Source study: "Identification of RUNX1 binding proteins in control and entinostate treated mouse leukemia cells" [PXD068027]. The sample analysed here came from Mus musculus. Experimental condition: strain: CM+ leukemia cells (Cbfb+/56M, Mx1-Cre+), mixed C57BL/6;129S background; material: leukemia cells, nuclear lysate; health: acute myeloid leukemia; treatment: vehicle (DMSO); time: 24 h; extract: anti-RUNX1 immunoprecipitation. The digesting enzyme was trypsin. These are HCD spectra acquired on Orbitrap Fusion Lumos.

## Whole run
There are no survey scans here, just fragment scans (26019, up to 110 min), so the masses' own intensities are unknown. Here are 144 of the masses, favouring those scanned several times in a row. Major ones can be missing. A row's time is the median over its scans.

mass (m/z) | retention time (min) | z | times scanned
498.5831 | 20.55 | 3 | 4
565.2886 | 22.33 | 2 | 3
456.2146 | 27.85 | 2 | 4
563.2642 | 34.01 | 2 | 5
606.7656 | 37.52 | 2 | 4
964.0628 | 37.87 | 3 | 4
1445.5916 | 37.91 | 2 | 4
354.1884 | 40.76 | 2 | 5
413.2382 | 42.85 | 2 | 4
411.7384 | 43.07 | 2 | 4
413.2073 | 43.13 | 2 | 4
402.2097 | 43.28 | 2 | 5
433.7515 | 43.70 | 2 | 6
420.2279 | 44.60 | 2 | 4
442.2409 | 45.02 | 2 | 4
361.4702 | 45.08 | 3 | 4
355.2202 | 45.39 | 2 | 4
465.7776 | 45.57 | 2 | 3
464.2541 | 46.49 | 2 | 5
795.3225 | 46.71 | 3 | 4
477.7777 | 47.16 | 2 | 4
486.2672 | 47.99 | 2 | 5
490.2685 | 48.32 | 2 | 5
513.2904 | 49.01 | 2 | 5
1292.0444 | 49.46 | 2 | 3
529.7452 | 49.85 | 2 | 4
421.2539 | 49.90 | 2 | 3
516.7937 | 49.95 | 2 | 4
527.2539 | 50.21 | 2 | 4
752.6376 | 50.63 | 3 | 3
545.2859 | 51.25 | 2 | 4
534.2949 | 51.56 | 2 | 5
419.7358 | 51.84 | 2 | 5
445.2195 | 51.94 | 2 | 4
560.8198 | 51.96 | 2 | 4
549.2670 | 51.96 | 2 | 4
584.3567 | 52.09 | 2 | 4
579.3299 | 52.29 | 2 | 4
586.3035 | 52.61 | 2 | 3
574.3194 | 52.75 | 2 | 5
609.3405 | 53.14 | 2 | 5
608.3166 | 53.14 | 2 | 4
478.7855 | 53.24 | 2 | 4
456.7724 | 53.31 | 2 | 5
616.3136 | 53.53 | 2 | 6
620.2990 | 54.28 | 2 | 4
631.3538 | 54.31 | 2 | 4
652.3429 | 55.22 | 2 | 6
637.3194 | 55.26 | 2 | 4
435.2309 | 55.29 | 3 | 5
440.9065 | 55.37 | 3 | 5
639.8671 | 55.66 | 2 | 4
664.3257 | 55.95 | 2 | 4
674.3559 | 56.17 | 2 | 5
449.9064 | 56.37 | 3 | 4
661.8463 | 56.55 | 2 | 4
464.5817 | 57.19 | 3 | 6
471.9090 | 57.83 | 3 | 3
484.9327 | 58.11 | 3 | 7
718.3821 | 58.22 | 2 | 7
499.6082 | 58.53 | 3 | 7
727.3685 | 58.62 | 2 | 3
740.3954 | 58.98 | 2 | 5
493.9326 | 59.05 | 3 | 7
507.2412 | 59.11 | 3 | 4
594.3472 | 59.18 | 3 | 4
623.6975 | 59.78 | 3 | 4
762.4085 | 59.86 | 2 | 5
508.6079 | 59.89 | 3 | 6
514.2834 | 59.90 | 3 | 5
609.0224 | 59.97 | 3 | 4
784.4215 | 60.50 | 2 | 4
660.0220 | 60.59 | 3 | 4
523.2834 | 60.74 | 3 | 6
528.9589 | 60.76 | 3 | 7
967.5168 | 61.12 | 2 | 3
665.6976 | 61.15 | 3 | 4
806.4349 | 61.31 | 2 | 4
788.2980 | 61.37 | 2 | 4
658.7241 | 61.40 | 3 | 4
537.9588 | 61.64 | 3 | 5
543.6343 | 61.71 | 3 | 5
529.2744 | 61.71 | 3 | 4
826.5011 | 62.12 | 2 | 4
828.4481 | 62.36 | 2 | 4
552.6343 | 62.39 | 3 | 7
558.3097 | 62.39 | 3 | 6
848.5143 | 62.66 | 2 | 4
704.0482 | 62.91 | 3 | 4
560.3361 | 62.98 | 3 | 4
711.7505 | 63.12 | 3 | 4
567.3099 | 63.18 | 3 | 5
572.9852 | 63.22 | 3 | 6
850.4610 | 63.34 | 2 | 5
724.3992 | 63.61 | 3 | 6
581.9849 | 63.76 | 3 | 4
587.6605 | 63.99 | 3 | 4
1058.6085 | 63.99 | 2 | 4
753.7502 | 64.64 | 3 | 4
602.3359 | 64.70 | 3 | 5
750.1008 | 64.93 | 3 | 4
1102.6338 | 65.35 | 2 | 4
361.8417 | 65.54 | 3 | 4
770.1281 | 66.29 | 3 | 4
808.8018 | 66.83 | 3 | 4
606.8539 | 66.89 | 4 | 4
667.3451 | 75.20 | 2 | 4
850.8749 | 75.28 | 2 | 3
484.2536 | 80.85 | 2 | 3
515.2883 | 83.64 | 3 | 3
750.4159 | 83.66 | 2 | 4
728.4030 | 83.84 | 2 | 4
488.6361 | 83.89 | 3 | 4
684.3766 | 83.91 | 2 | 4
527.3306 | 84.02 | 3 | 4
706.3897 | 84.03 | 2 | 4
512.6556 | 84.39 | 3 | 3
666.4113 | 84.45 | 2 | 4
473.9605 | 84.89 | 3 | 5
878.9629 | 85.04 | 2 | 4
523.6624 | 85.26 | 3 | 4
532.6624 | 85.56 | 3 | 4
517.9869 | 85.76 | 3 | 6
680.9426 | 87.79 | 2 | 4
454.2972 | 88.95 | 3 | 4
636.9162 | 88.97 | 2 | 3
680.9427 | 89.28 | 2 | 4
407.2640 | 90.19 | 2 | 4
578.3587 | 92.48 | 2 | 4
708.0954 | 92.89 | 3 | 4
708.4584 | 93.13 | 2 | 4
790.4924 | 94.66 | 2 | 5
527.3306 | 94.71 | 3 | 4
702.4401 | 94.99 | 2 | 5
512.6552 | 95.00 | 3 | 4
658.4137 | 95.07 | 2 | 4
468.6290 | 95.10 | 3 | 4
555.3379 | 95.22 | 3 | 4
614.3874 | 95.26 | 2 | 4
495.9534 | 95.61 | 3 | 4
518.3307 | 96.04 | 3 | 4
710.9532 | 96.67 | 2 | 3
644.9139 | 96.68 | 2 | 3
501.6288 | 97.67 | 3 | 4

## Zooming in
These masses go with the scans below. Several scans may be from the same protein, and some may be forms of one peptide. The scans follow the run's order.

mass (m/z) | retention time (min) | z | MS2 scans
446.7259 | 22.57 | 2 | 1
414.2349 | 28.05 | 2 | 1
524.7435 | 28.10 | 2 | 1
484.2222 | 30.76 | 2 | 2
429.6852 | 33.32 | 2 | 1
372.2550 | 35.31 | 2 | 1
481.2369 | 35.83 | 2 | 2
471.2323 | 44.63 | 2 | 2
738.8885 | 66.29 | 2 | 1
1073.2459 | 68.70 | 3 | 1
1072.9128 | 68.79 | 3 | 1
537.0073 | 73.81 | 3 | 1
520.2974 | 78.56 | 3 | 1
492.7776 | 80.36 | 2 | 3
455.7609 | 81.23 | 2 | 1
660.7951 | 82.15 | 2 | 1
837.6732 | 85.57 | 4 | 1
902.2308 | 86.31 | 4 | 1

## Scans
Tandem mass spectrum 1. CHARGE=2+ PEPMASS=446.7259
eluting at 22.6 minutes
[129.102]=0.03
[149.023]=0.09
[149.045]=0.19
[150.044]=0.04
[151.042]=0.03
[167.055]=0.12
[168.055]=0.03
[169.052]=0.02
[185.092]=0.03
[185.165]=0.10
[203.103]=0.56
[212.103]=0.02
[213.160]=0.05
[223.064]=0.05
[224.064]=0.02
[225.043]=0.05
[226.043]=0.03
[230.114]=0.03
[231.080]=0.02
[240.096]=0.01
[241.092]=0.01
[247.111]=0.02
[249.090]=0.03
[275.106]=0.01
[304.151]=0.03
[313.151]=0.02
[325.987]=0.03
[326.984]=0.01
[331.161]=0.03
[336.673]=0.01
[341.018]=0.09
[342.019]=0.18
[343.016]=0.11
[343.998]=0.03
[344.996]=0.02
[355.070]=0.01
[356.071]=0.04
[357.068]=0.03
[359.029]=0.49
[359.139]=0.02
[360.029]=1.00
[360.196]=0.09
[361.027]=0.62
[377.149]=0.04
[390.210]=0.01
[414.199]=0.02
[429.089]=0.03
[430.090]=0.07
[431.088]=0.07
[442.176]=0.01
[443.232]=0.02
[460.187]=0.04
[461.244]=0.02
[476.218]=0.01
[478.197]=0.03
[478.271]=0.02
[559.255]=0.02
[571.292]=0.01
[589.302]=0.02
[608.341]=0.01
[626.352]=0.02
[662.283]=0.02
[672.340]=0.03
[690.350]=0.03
Explained peaks: 203.103 (y2) | 304.151 (y3) | 213.160 (b2) | 360.196 (b3) | 461.244 (b4) | 589.302 (b5) | 690.350 (b6) | 185.092 (y2-H2O) | 414.199 (y4-H2O) | 662.283 (y6-H2O) | 443.232 (b4-H2O) | 571.292 (b5-H2O) | 626.352 (b6-CH4SO) | 672.340 (b6-H2O) | 185.165 (a2) | 313.151 (internal TQT-H2O) | 331.161 (internal TQT) | 359.139 (internal M(ox)TQ-H2O) | 377.149 (internal M(ox)TQ) | 476.218 (internal VM(ox)TQ) | 478.197 (internal M(ox)TQT)
Best match: IVM(ox)TQTPS [tentative]; alternatively LVM(ox)TQTPS [tentative]

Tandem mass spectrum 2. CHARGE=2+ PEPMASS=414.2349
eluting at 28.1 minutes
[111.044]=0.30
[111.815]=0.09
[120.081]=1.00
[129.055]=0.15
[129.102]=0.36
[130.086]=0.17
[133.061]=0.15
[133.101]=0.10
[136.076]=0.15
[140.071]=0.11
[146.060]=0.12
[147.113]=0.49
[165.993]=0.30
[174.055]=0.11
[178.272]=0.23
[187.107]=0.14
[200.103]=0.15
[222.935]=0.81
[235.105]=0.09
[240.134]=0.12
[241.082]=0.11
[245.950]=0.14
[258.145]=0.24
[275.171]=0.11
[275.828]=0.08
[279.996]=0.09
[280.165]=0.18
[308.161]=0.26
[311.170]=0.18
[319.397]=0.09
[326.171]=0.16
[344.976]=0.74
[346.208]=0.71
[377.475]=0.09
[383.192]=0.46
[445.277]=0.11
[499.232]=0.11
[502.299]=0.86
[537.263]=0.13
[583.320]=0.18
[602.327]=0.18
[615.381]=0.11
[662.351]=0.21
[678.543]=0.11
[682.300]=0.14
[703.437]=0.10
Explained peaks: 147.113 (y1) | 275.171 (y2) | 346.208 (y3) | 445.277 (y4) | 502.299 (y5) | 615.381 (y6) | 326.171 (b3) | 383.192 (b4) | 129.102 (y1-H2O) | 130.086 (y1-NH3) | 258.145 (y2-NH3) | 308.161 (b3-H2O)
Best match: (pyro)-QTLGVAQK [firm]
Protein: Mitochondrial adenyl nucleotide antiporter SLC25A24 (Slc25a24, Q8BMD8)

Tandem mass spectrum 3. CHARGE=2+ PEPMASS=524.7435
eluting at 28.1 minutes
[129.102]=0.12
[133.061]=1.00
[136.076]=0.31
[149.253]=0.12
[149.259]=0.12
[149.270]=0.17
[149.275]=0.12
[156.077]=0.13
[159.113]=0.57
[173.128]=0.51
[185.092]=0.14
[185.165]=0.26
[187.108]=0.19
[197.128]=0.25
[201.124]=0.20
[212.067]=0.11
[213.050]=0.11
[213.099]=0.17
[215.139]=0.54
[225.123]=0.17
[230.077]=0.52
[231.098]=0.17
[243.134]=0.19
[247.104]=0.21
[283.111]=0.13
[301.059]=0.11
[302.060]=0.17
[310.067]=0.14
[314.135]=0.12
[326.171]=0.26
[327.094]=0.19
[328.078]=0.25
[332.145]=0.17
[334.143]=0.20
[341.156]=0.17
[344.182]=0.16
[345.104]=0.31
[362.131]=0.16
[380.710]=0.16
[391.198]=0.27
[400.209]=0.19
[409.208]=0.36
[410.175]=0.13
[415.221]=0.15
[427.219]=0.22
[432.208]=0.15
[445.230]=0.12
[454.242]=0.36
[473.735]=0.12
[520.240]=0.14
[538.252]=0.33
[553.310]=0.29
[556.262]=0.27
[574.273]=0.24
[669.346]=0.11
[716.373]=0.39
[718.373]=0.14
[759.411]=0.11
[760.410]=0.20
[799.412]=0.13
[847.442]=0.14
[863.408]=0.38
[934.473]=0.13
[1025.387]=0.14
Explained peaks: 133.061 (y1) | 247.104 (y2) | 362.131 (y3) | 243.134 (b2) | 344.182 (b3) | 445.230 (b4) | 574.273 (b5) | 230.077 (y2-NH3) | 345.104 (y3-NH3) | 225.123 (b2-H2O) | 326.171 (b3-H2O) | 427.219 (b4-H2O) | 556.262 (b5-H2O) | 669.346 (b6-H2O) | 215.139 (a2) | 314.135 (internal TTE-H2O) | 332.145 (internal TTE)
Best match: ELTTEIDNN [firm]
Protein: Keratin, type I cytoskeletal 10 (KRT10, P13645, Homo sapiens) (or a close relative), a common contaminant

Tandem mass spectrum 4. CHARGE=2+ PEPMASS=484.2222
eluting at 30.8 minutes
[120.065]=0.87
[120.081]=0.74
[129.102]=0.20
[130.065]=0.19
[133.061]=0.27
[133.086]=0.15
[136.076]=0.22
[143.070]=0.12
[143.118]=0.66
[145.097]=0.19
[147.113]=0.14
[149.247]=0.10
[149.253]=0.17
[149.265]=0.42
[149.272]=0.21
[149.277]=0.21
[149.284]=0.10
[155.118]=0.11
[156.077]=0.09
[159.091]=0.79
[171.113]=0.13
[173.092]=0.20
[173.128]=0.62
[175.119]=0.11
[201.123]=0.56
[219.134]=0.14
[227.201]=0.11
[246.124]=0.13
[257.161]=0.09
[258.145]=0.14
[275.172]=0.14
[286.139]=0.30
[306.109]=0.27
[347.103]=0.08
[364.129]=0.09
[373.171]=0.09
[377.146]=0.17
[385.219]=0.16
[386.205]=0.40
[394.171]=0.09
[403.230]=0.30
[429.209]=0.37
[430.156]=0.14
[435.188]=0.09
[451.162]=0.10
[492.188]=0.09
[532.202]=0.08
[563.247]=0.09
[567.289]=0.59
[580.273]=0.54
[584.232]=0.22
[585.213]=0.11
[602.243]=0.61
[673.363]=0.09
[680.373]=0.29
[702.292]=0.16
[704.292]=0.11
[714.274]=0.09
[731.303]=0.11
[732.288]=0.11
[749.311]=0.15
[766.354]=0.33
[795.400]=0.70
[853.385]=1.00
Explained peaks: 120.065 (y1) | 219.134 (y2) | 173.092 (b2) | 373.171 (b4) | 602.243 (b6) | 749.311 (b7) | 201.123 (y2-H2O) | 584.232 (b6-H2O) | 585.213 (b6-NH3) | 731.303 (b7-H2O) | 732.288 (b7-NH3) | 145.097 (a2) | 377.146 (internal NDF) | 430.156 (internal AEND) | 120.081 (Imm-F)
Best match: TAAENDFVT [firm]
Protein: Keratin, type II cytoskeletal 2 epidermal (KRT2, P35908, Homo sapiens) (or a close relative), a common contaminant

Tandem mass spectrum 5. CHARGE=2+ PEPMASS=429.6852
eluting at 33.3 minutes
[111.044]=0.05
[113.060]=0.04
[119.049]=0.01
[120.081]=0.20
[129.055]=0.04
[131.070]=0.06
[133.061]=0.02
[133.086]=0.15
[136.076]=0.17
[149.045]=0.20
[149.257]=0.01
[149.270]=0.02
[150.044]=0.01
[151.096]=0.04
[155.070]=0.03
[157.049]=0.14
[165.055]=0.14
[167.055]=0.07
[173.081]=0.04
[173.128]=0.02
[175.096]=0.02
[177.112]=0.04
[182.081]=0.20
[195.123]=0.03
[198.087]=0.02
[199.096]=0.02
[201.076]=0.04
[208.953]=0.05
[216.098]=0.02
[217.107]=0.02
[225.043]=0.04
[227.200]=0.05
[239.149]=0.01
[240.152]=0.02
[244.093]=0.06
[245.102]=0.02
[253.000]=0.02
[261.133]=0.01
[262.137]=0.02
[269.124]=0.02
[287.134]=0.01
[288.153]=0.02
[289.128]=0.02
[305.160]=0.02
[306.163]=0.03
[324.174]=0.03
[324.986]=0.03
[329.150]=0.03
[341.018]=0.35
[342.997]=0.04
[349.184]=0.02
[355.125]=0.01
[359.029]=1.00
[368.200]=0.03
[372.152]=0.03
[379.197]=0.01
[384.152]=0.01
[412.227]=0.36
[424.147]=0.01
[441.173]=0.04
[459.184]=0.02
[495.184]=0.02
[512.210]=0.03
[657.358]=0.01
Explained peaks: 182.081 (y1) | 329.150 (y2) | 244.093 (b2) | 372.152 (b3) | 459.184 (b4) | 355.125 (b3-NH3) | 441.173 (b4-H2O) | 512.210 (b5-H2O) | 216.098 (a2) | 120.081 (Imm-F) | 136.076 (Imm-Y)
Best match: DQQSAFY [fair]
Protein: Immunoglobulin G-binding protein A (spa, P38507, Staphylococcus aureus), a common contaminant, if the peptide is right

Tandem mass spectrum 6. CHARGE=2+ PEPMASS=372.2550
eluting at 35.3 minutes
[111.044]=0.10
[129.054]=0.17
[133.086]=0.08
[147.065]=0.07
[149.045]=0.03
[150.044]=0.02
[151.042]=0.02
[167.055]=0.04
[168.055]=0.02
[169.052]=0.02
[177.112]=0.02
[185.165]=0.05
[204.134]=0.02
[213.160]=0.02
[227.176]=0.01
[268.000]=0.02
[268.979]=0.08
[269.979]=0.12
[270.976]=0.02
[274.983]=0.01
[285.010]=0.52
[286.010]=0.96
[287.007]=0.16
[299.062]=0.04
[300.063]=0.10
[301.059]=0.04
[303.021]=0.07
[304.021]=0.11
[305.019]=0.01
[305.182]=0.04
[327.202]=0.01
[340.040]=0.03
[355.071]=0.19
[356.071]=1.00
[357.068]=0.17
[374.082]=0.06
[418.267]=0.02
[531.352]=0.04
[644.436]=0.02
Explained peaks: 204.134 (y2) | 305.182 (y3) | 418.267 (y4) | 531.352 (y5) | 644.436 (y6) | 213.160 (b2) | 185.165 (a2)
Best match: VLLLTGK [fair]
Protein: Sister chromatid cohesion protein PDS5 homolog A (Pds5a, Q6A026) (or a close relative), if the peptide is right

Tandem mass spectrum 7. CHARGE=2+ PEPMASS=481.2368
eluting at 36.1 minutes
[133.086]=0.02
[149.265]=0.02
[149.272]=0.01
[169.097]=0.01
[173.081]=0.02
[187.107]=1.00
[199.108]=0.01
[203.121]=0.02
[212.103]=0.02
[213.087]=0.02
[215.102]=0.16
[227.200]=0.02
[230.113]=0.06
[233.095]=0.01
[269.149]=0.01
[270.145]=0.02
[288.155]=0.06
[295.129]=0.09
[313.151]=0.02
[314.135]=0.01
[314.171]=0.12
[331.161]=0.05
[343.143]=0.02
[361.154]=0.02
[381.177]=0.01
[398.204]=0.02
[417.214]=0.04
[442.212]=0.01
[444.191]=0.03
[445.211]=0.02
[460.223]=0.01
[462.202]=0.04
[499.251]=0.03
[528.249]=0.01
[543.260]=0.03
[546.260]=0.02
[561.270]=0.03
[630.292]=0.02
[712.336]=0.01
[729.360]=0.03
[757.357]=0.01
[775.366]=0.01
Explained peaks: 187.107 (y2) | 288.155 (y3) | 215.102 (b2) | 314.171 (b3) | 445.211 (b4) | 546.260 (b5) | 775.366 (b7) | 169.097 (y2-H2O) | 270.145 (y3-H2O) | 398.204 (y4-H2O) | 499.251 (y5-H2O) | 630.292 (y6-H2O) | 729.360 (y7-H2O) | 528.249 (b5-H2O) | 757.357 (b7-H2O) | 417.214 (a4) | 199.108 (internal TP) | 212.103 (internal TQ-H2O) | 230.113 (internal TQ) | 233.095 (internal MT) | 313.151 (internal TQT-H2O) | 331.161 (internal TQT) | 343.143 (internal MTQ-H2O) | 361.154 (internal MTQ) | 460.223 (internal VMTQ) | 462.202 (internal MTQT)
Best match: DVVMTQTPA [firm]

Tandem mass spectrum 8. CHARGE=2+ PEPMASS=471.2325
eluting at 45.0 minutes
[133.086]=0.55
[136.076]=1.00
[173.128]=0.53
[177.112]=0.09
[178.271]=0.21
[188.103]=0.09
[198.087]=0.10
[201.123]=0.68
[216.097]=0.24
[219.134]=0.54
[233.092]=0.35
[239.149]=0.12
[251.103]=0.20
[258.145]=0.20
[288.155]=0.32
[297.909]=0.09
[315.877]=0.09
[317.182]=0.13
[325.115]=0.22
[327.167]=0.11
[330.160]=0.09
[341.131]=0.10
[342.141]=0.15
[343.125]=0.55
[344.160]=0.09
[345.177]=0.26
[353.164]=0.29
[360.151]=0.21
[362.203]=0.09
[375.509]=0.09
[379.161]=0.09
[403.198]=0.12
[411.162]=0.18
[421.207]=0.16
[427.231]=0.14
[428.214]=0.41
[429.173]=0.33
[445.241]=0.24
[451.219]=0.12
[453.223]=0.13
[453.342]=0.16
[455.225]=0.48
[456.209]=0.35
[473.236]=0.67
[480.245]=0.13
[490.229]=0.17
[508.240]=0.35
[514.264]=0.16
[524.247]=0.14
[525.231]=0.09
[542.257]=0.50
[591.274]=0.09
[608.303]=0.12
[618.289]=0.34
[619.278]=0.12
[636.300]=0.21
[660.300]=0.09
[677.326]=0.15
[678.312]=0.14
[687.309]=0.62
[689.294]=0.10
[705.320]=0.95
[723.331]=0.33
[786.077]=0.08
Explained peaks: 219.134 (y2) | 216.097 (b2) | 360.151 (b4) | 473.236 (b5) | 636.300 (b6) | 723.331 (b7) | 201.123 (y2-H2O) | 288.155 (y3-H2O) | 451.219 (y4-H2O) | 198.087 (b2-H2O) | 342.141 (b4-H2O) | 343.125 (b4-NH3) | 455.225 (b5-H2O) | 456.209 (b5-NH3) | 618.289 (b6-H2O) | 619.278 (b6-NH3) | 705.320 (b7-H2O) | 188.103 (a2) | 445.241 (a5) | 608.303 (a6) | 233.092 (internal YS-H2O) | 251.103 (internal YS) | 258.145 (internal SGL) | 345.177 (internal SSGL) | 421.207 (internal SGLY) | 136.076 (Imm-Y)
Best match: QSSGLYSLS [firm]

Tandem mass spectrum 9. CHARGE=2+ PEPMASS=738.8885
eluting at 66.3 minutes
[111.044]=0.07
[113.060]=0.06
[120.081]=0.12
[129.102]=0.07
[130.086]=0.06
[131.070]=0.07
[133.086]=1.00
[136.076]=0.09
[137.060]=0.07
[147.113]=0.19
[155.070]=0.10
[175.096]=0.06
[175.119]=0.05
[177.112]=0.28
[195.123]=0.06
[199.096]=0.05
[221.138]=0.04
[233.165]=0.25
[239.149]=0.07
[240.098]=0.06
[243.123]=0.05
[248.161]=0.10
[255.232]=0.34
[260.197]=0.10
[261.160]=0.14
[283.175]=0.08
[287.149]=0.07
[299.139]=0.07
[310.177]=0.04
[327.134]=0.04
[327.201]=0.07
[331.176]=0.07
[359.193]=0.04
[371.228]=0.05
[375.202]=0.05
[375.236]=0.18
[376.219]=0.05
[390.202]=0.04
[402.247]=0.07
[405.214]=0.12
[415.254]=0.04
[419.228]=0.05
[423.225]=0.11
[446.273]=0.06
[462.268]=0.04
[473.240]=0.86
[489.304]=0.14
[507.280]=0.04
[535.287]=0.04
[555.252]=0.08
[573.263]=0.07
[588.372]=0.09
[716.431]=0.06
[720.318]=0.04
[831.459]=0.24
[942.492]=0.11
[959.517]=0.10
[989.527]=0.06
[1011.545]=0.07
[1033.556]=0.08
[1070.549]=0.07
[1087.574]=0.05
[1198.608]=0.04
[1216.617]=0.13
Explained peaks: 147.113 (y1) | 248.161 (y2) | 831.459 (y7) | 959.517 (y8) | 1087.574 (y9) | 1216.617 (y10) | 261.160 (b2) | 390.202 (b3) | 129.102 (y1-H2O) | 130.086 (y1-NH3) | 359.193 (y3-H2O) | 942.492 (y8-NH3) | 1070.549 (y9-NH3) | 535.287 (y9-H2O++) | 1198.608 (y10-H2O) | 233.165 (a2) | 120.081 (Imm-F)
Best match: FLEQQNQVLETK [firm]
Protein: Keratin, type II cytoskeletal 72 (Krt72, Q6IME9) (or a close relative), a common contaminant

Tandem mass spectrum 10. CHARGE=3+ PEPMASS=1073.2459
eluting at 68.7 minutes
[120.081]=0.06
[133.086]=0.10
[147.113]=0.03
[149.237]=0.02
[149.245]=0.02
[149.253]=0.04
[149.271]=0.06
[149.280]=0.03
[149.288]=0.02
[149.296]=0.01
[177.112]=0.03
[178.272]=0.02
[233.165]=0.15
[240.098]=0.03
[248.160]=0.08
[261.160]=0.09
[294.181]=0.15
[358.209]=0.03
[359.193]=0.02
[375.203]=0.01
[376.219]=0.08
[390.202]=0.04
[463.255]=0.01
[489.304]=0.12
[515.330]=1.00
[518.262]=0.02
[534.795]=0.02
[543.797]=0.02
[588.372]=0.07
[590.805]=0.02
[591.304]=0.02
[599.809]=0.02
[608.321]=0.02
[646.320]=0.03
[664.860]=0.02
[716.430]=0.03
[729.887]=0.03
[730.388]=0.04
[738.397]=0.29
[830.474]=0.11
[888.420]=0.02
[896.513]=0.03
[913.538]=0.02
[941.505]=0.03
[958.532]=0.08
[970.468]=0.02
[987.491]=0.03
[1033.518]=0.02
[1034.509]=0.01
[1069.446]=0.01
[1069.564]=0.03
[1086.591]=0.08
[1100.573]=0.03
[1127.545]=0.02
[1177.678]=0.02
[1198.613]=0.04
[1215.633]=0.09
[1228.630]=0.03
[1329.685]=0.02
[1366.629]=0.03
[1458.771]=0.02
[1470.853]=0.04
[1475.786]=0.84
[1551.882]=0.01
Explained peaks: 1215.633 (y10) | 608.321 (y10++) | 664.860 (y11++) | 261.160 (b2) | 390.202 (b3) | 518.262 (b4) | 646.320 (b5) | 888.420 (b7) | 987.491 (b8) | 1100.573 (b9) | 1458.771 (b12) | 729.887 (b12++) | 1069.564 (y9-H2O) | 1198.613 (y10-NH3) | 599.809 (y10-NH3++) | 970.468 (b8-NH3) | 233.165 (a2) | 120.081 (Imm-F) | 730.388 (b12++ iso1)
Best match: FLEQQNQVLETKWELLQQLDLNNSKR as its M+3 isotope [good]
Protein: Keratin, type II cytoskeletal 72 (Krt72, Q6IME9) (or a close relative), a common contaminant

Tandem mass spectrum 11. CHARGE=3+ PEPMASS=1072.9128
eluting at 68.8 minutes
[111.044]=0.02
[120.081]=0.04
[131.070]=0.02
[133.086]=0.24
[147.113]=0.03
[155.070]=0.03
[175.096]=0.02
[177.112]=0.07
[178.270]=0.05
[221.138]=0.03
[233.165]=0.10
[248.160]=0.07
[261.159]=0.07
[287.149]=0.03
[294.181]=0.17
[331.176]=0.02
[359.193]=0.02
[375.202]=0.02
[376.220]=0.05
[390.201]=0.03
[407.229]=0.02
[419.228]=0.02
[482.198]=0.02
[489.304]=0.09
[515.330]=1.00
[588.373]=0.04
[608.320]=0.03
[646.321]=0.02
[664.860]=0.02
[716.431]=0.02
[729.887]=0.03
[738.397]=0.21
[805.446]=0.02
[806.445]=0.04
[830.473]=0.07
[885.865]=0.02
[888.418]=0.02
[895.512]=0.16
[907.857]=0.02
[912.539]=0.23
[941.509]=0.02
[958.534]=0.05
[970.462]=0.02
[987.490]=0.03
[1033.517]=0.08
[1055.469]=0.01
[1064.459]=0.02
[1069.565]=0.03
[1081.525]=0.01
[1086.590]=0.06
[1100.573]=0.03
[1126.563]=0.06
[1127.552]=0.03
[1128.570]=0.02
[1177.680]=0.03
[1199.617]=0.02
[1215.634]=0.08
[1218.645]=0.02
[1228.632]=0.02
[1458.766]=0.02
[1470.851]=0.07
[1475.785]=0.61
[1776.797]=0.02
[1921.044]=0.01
Explained peaks: 1215.634 (y10) | 608.320 (y10++) | 664.860 (y11++) | 261.159 (b2) | 390.201 (b3) | 646.321 (b5) | 888.418 (b7) | 987.490 (b8) | 1100.573 (b9) | 1458.766 (b12) | 729.887 (b12++) | 1128.570 (b18++) | 941.509 (y8-H2O) | 1069.565 (y9-H2O) | 970.462 (b8-NH3) | 233.165 (a2) | 120.081 (Imm-F)
Best match: FLEQQNQVLETKWELLQQLDLNNSKR as its M+2 isotope [good]
Protein: Keratin, type II cytoskeletal 72 (Krt72, Q6IME9) (or a close relative), a common contaminant

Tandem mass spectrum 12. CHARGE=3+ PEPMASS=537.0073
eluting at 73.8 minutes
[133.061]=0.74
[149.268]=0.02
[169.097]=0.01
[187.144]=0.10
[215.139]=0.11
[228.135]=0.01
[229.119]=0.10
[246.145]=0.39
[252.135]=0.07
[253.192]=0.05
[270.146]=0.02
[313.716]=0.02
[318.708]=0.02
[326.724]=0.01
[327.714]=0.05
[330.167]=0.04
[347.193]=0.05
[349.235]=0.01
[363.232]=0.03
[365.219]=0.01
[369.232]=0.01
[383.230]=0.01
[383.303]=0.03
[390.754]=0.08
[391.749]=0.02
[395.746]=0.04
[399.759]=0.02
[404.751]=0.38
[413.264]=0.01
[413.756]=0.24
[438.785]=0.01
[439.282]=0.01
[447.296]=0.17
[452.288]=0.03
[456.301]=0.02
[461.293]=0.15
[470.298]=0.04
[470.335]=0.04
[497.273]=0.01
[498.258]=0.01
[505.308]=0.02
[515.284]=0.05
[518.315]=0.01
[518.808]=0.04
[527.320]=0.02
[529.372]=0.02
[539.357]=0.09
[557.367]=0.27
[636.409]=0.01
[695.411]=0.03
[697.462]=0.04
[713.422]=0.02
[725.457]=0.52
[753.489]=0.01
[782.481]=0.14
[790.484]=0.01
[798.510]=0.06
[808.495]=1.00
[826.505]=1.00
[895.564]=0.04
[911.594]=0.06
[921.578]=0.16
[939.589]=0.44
Explained peaks: nothing assigned
Best match: no reliable match

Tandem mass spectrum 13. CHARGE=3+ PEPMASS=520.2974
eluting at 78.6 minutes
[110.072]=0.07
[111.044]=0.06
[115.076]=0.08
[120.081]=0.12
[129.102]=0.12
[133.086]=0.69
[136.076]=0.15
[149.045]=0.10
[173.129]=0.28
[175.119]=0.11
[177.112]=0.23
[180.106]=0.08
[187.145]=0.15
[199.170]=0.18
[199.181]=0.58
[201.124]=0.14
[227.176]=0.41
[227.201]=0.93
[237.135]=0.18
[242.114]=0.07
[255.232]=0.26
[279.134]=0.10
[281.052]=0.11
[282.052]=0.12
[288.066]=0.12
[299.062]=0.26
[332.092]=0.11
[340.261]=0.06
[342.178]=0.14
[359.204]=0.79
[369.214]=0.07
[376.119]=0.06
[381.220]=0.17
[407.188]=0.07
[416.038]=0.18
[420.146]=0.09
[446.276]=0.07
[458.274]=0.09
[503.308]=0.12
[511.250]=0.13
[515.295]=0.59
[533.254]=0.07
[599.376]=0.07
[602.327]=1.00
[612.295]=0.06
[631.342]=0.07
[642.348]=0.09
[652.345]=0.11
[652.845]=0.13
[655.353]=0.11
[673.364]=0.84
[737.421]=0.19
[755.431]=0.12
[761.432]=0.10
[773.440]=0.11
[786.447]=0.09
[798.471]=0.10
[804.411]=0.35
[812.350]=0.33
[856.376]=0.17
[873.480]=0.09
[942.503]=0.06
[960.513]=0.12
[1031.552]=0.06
Explained peaks: 798.471 (b9) | 129.102 (y1-H2O)
Best match: KGKGAVSAVQQELDK as its M+1 isotope [tentative]
Protein: Methionine aminopeptidase 2 (Metap2, O08663), if the peptide is right

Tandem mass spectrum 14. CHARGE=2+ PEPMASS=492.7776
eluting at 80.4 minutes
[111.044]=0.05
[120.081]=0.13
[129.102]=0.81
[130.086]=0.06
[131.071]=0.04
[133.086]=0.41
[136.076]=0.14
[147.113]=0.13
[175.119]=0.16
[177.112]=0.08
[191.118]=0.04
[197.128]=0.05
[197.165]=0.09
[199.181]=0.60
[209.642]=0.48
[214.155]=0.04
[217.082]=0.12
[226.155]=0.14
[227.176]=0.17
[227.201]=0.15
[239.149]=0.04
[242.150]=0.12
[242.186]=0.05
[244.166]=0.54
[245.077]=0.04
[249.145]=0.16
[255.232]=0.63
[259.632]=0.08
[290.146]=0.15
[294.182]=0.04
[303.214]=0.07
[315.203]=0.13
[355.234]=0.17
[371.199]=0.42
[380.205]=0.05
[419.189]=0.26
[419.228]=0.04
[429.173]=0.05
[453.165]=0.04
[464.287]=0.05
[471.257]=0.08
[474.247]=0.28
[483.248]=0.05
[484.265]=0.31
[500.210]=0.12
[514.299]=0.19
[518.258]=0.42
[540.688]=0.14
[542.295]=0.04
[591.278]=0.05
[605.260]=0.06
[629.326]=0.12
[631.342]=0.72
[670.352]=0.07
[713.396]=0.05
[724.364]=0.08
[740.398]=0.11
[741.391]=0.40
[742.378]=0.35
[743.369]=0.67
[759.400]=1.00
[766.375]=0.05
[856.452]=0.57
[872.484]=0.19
Explained peaks: 147.113 (y1) | 244.166 (y2) | 315.203 (y3) | 514.299 (y5) | 629.326 (y6) | 743.369 (y7) | 856.452 (y8) | 242.186 (b2) | 471.257 (b4) | 542.295 (b5) | 670.352 (b6) | 741.391 (b7) | 371.199 (b7++) | 129.102 (y1-H2O) | 130.086 (y1-NH3) | 226.155 (y2-H2O) | 724.364 (b7-NH3) | 713.396 (a7) | 484.265 (precursor-NH3++) | 429.173 (internal NDAQ)
Best match: KLNDAQAPK [firm]
Protein: Immunoglobulin G-binding protein A (spa, P38507, Staphylococcus aureus), a common contaminant

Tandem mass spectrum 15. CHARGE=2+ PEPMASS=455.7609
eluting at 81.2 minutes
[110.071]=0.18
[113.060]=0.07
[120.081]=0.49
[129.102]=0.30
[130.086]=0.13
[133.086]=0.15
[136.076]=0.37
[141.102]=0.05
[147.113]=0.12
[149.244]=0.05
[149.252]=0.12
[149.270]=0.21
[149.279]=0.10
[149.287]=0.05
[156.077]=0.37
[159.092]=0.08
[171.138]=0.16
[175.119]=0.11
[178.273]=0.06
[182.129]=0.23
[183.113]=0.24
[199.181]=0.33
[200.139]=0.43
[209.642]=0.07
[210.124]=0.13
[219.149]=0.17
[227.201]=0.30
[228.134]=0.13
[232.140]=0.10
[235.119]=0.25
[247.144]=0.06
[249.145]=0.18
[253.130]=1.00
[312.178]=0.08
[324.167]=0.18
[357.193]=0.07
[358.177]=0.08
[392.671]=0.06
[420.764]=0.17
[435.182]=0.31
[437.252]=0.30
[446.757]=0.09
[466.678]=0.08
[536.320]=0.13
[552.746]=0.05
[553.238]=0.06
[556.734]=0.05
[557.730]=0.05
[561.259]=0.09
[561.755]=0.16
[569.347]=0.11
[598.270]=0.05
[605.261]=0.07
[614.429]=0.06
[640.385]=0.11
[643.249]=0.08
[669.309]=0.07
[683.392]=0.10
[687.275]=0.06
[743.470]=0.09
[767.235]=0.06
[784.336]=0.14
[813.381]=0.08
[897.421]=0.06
Explained peaks: 156.077 (y1) | 253.130 (y2) | 324.167 (y3) | 437.252 (y4) | 536.320 (y5) | 683.392 (y6) | 228.134 (b2) | 235.119 (y2-H2O) | 210.124 (b2-H2O) | 357.193 (b3-H2O) | 358.177 (b3-NH3) | 569.347 (b5-H2O) | 640.385 (b6-H2O) | 200.139 (a2) | 446.757 (precursor-H2O++) | 110.071 (Imm-H) | 120.081 (Imm-F)
Best match: QVFVLAPH [firm]
Protein: Interleukin-1 receptor-like 1 (Il1rl1, P14719)

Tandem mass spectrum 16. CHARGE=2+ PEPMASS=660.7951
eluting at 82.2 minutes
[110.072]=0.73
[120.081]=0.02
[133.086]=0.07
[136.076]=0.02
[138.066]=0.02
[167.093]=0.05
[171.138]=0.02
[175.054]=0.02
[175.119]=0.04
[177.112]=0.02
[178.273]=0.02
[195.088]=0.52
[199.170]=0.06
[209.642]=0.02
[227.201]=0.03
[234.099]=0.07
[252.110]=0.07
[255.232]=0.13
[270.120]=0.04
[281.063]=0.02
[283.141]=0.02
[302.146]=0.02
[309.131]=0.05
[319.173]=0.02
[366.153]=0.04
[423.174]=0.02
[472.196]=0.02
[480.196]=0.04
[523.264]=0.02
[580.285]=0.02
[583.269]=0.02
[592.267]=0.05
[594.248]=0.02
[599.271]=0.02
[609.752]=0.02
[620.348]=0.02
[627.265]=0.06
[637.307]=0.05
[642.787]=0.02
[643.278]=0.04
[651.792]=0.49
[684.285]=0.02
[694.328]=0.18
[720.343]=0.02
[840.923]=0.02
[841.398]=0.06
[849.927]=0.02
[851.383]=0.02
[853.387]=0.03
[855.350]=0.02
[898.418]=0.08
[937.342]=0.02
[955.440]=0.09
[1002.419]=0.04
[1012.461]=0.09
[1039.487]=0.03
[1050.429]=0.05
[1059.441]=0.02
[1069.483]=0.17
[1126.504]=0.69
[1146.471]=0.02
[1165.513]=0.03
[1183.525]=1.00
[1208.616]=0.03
Explained peaks: 175.119 (y1) | 319.173 (y3) | 523.264 (y5) | 580.285 (y6) | 637.307 (y7) | 694.328 (y8) | 841.398 (y9) | 898.418 (y10) | 955.440 (y11) | 1012.461 (y12) | 1069.483 (y13) | 1126.504 (y14) | 1183.525 (y15) | 592.267 (y15++) | 195.088 (b2) | 252.110 (b3) | 309.131 (b4) | 366.153 (b5) | 423.174 (b6) | 480.196 (b7) | 627.265 (b8) | 684.285 (b9) | 855.350 (b12) | 1002.419 (b13) | 1059.441 (b14) | 1146.471 (b15) | 302.146 (y3-NH3) | 1165.513 (y15-H2O) | 234.099 (b3-H2O) | 167.093 (a2) | 599.271 (a8) | 651.792 (precursor-H2O++) | 110.072 (Imm-H) | 120.081 (Imm-F)
Best match: HGGGGGGFGGGGFGSR [firm]
Protein: Keratin, type II cytoskeletal 2 epidermal (KRT2, P35908, Homo sapiens) (or a close relative), a common contaminant

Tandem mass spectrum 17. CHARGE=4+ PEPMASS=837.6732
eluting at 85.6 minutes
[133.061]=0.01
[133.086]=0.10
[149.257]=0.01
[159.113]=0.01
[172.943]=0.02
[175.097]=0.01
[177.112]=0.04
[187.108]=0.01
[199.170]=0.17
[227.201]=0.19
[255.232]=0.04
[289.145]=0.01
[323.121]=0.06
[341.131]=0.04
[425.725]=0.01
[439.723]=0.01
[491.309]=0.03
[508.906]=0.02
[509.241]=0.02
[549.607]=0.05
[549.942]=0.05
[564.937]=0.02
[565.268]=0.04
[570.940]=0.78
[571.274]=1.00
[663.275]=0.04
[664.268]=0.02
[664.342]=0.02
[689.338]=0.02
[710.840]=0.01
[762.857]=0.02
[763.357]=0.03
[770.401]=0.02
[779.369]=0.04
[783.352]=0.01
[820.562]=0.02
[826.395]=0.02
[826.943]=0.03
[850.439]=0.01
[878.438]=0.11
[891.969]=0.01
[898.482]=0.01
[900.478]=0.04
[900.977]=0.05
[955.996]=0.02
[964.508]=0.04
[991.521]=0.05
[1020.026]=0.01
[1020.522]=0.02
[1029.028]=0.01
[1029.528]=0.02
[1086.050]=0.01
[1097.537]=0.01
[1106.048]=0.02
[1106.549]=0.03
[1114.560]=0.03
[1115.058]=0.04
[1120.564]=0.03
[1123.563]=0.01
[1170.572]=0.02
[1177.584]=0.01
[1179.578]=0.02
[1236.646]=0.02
Explained peaks: 689.338 (y12++) | 826.395 (y14++) | 1170.572 (y20++) | 1120.564 (b10)
Best match: LETTEAQHPIYTPLTHHGEM(ox)TGHFRGEIK as its M+1 isotope [tentative]; alternatively DKYRTEIQQQSALSLLNGTFDFQNDFLR [speculative]
Protein: Phosphatidylinositol 3,4,5-trisphosphate 5-phosphatase 1 (Inpp5d, Q9ES52), if the peptide is right

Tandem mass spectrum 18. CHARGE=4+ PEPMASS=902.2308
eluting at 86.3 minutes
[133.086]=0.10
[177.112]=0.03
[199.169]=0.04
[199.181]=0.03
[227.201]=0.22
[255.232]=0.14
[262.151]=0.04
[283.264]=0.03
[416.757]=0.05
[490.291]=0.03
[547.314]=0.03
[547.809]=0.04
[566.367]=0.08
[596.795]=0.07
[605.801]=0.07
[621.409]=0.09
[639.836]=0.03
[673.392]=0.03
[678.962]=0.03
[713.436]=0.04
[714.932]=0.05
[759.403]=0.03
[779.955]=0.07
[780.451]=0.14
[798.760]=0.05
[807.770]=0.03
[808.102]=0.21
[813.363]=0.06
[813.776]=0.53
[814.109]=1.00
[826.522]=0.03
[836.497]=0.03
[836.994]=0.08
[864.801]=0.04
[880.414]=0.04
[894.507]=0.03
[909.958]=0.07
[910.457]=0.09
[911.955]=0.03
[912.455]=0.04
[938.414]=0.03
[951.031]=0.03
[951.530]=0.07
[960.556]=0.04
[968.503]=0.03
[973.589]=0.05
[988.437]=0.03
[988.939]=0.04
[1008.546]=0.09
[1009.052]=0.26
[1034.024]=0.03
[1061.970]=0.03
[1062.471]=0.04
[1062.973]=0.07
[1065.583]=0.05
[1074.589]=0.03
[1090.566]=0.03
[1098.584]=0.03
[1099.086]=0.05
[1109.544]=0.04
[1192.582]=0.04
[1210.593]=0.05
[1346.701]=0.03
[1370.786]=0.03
Explained peaks: nothing assigned
Best match: unknown

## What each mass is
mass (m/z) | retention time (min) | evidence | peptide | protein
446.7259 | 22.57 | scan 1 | IVM(ox)TQTPS (I or L uncertain) | -
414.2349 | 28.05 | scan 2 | (pyro)-QTLGVAQK | Slc25a24
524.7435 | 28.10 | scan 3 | ELTTEIDNN | KRT10 of Homo sapiens (or a close relative), a contaminant
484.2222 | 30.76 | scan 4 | TAAENDFVT | KRT2 of Homo sapiens (or a close relative), a contaminant
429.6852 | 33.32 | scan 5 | DQQSAFY (uncertain) | spa of Staphylococcus aureus, a contaminant, if the peptide is right
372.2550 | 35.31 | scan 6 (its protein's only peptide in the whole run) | VLLLTGK (uncertain) | Pds5a (or a close relative), if the peptide is right (rests on one peptide)
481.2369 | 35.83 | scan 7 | DVVMTQTPA | -
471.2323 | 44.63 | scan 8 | QSSGLYSLS | -
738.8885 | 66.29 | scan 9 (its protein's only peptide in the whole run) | FLEQQNQVLETK | Krt72 (or a close relative), a contaminant (rests on one peptide)
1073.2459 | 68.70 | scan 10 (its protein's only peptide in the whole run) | FLEQQNQVLETKWELLQQLDLNNSKR as its M+3 isotope | Krt72 (or a close relative), a contaminant (rests on one peptide)
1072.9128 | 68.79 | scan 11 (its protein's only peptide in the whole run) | FLEQQNQVLETKWELLQQLDLNNSKR as its M+2 isotope | Krt72 (or a close relative), a contaminant (rests on one peptide)
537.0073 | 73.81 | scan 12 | unlabelled | -
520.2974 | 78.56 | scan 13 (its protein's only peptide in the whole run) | KGKGAVSAVQQELDK as its M+1 isotope (only a guess) | Metap2, if the peptide is right (rests on one peptide)
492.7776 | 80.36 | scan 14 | KLNDAQAPK | spa of Staphylococcus aureus, a contaminant
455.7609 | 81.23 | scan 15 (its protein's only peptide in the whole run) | QVFVLAPH | Il1rl1 (rests on one peptide)
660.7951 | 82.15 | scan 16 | HGGGGGGFGGGGFGSR | KRT2 of Homo sapiens (or a close relative), a contaminant
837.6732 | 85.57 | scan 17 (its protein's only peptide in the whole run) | LETTEAQHPIYTPLTHHGEM(ox)TGHFRGEIK as its M+1 isotope (only a guess) | Inpp5d, if the peptide is right (rests on one peptide)
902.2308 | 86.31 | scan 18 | unlabelled | -

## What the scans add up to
- Scans 4 and 16: 2 peptides of Keratin, type II cytoskeletal 2 epidermal (KRT2, P35908, Homo sapiens), a common contaminant. These scans cover residues 46-61 and 276-284 of its 639 residues.
- Scans 9, 10 and 11: 2 peptides of Keratin, type II cytoskeletal 72 (Krt72, Q6IME9), a common contaminant. These scans cover residues 154-179 of its 520 residues.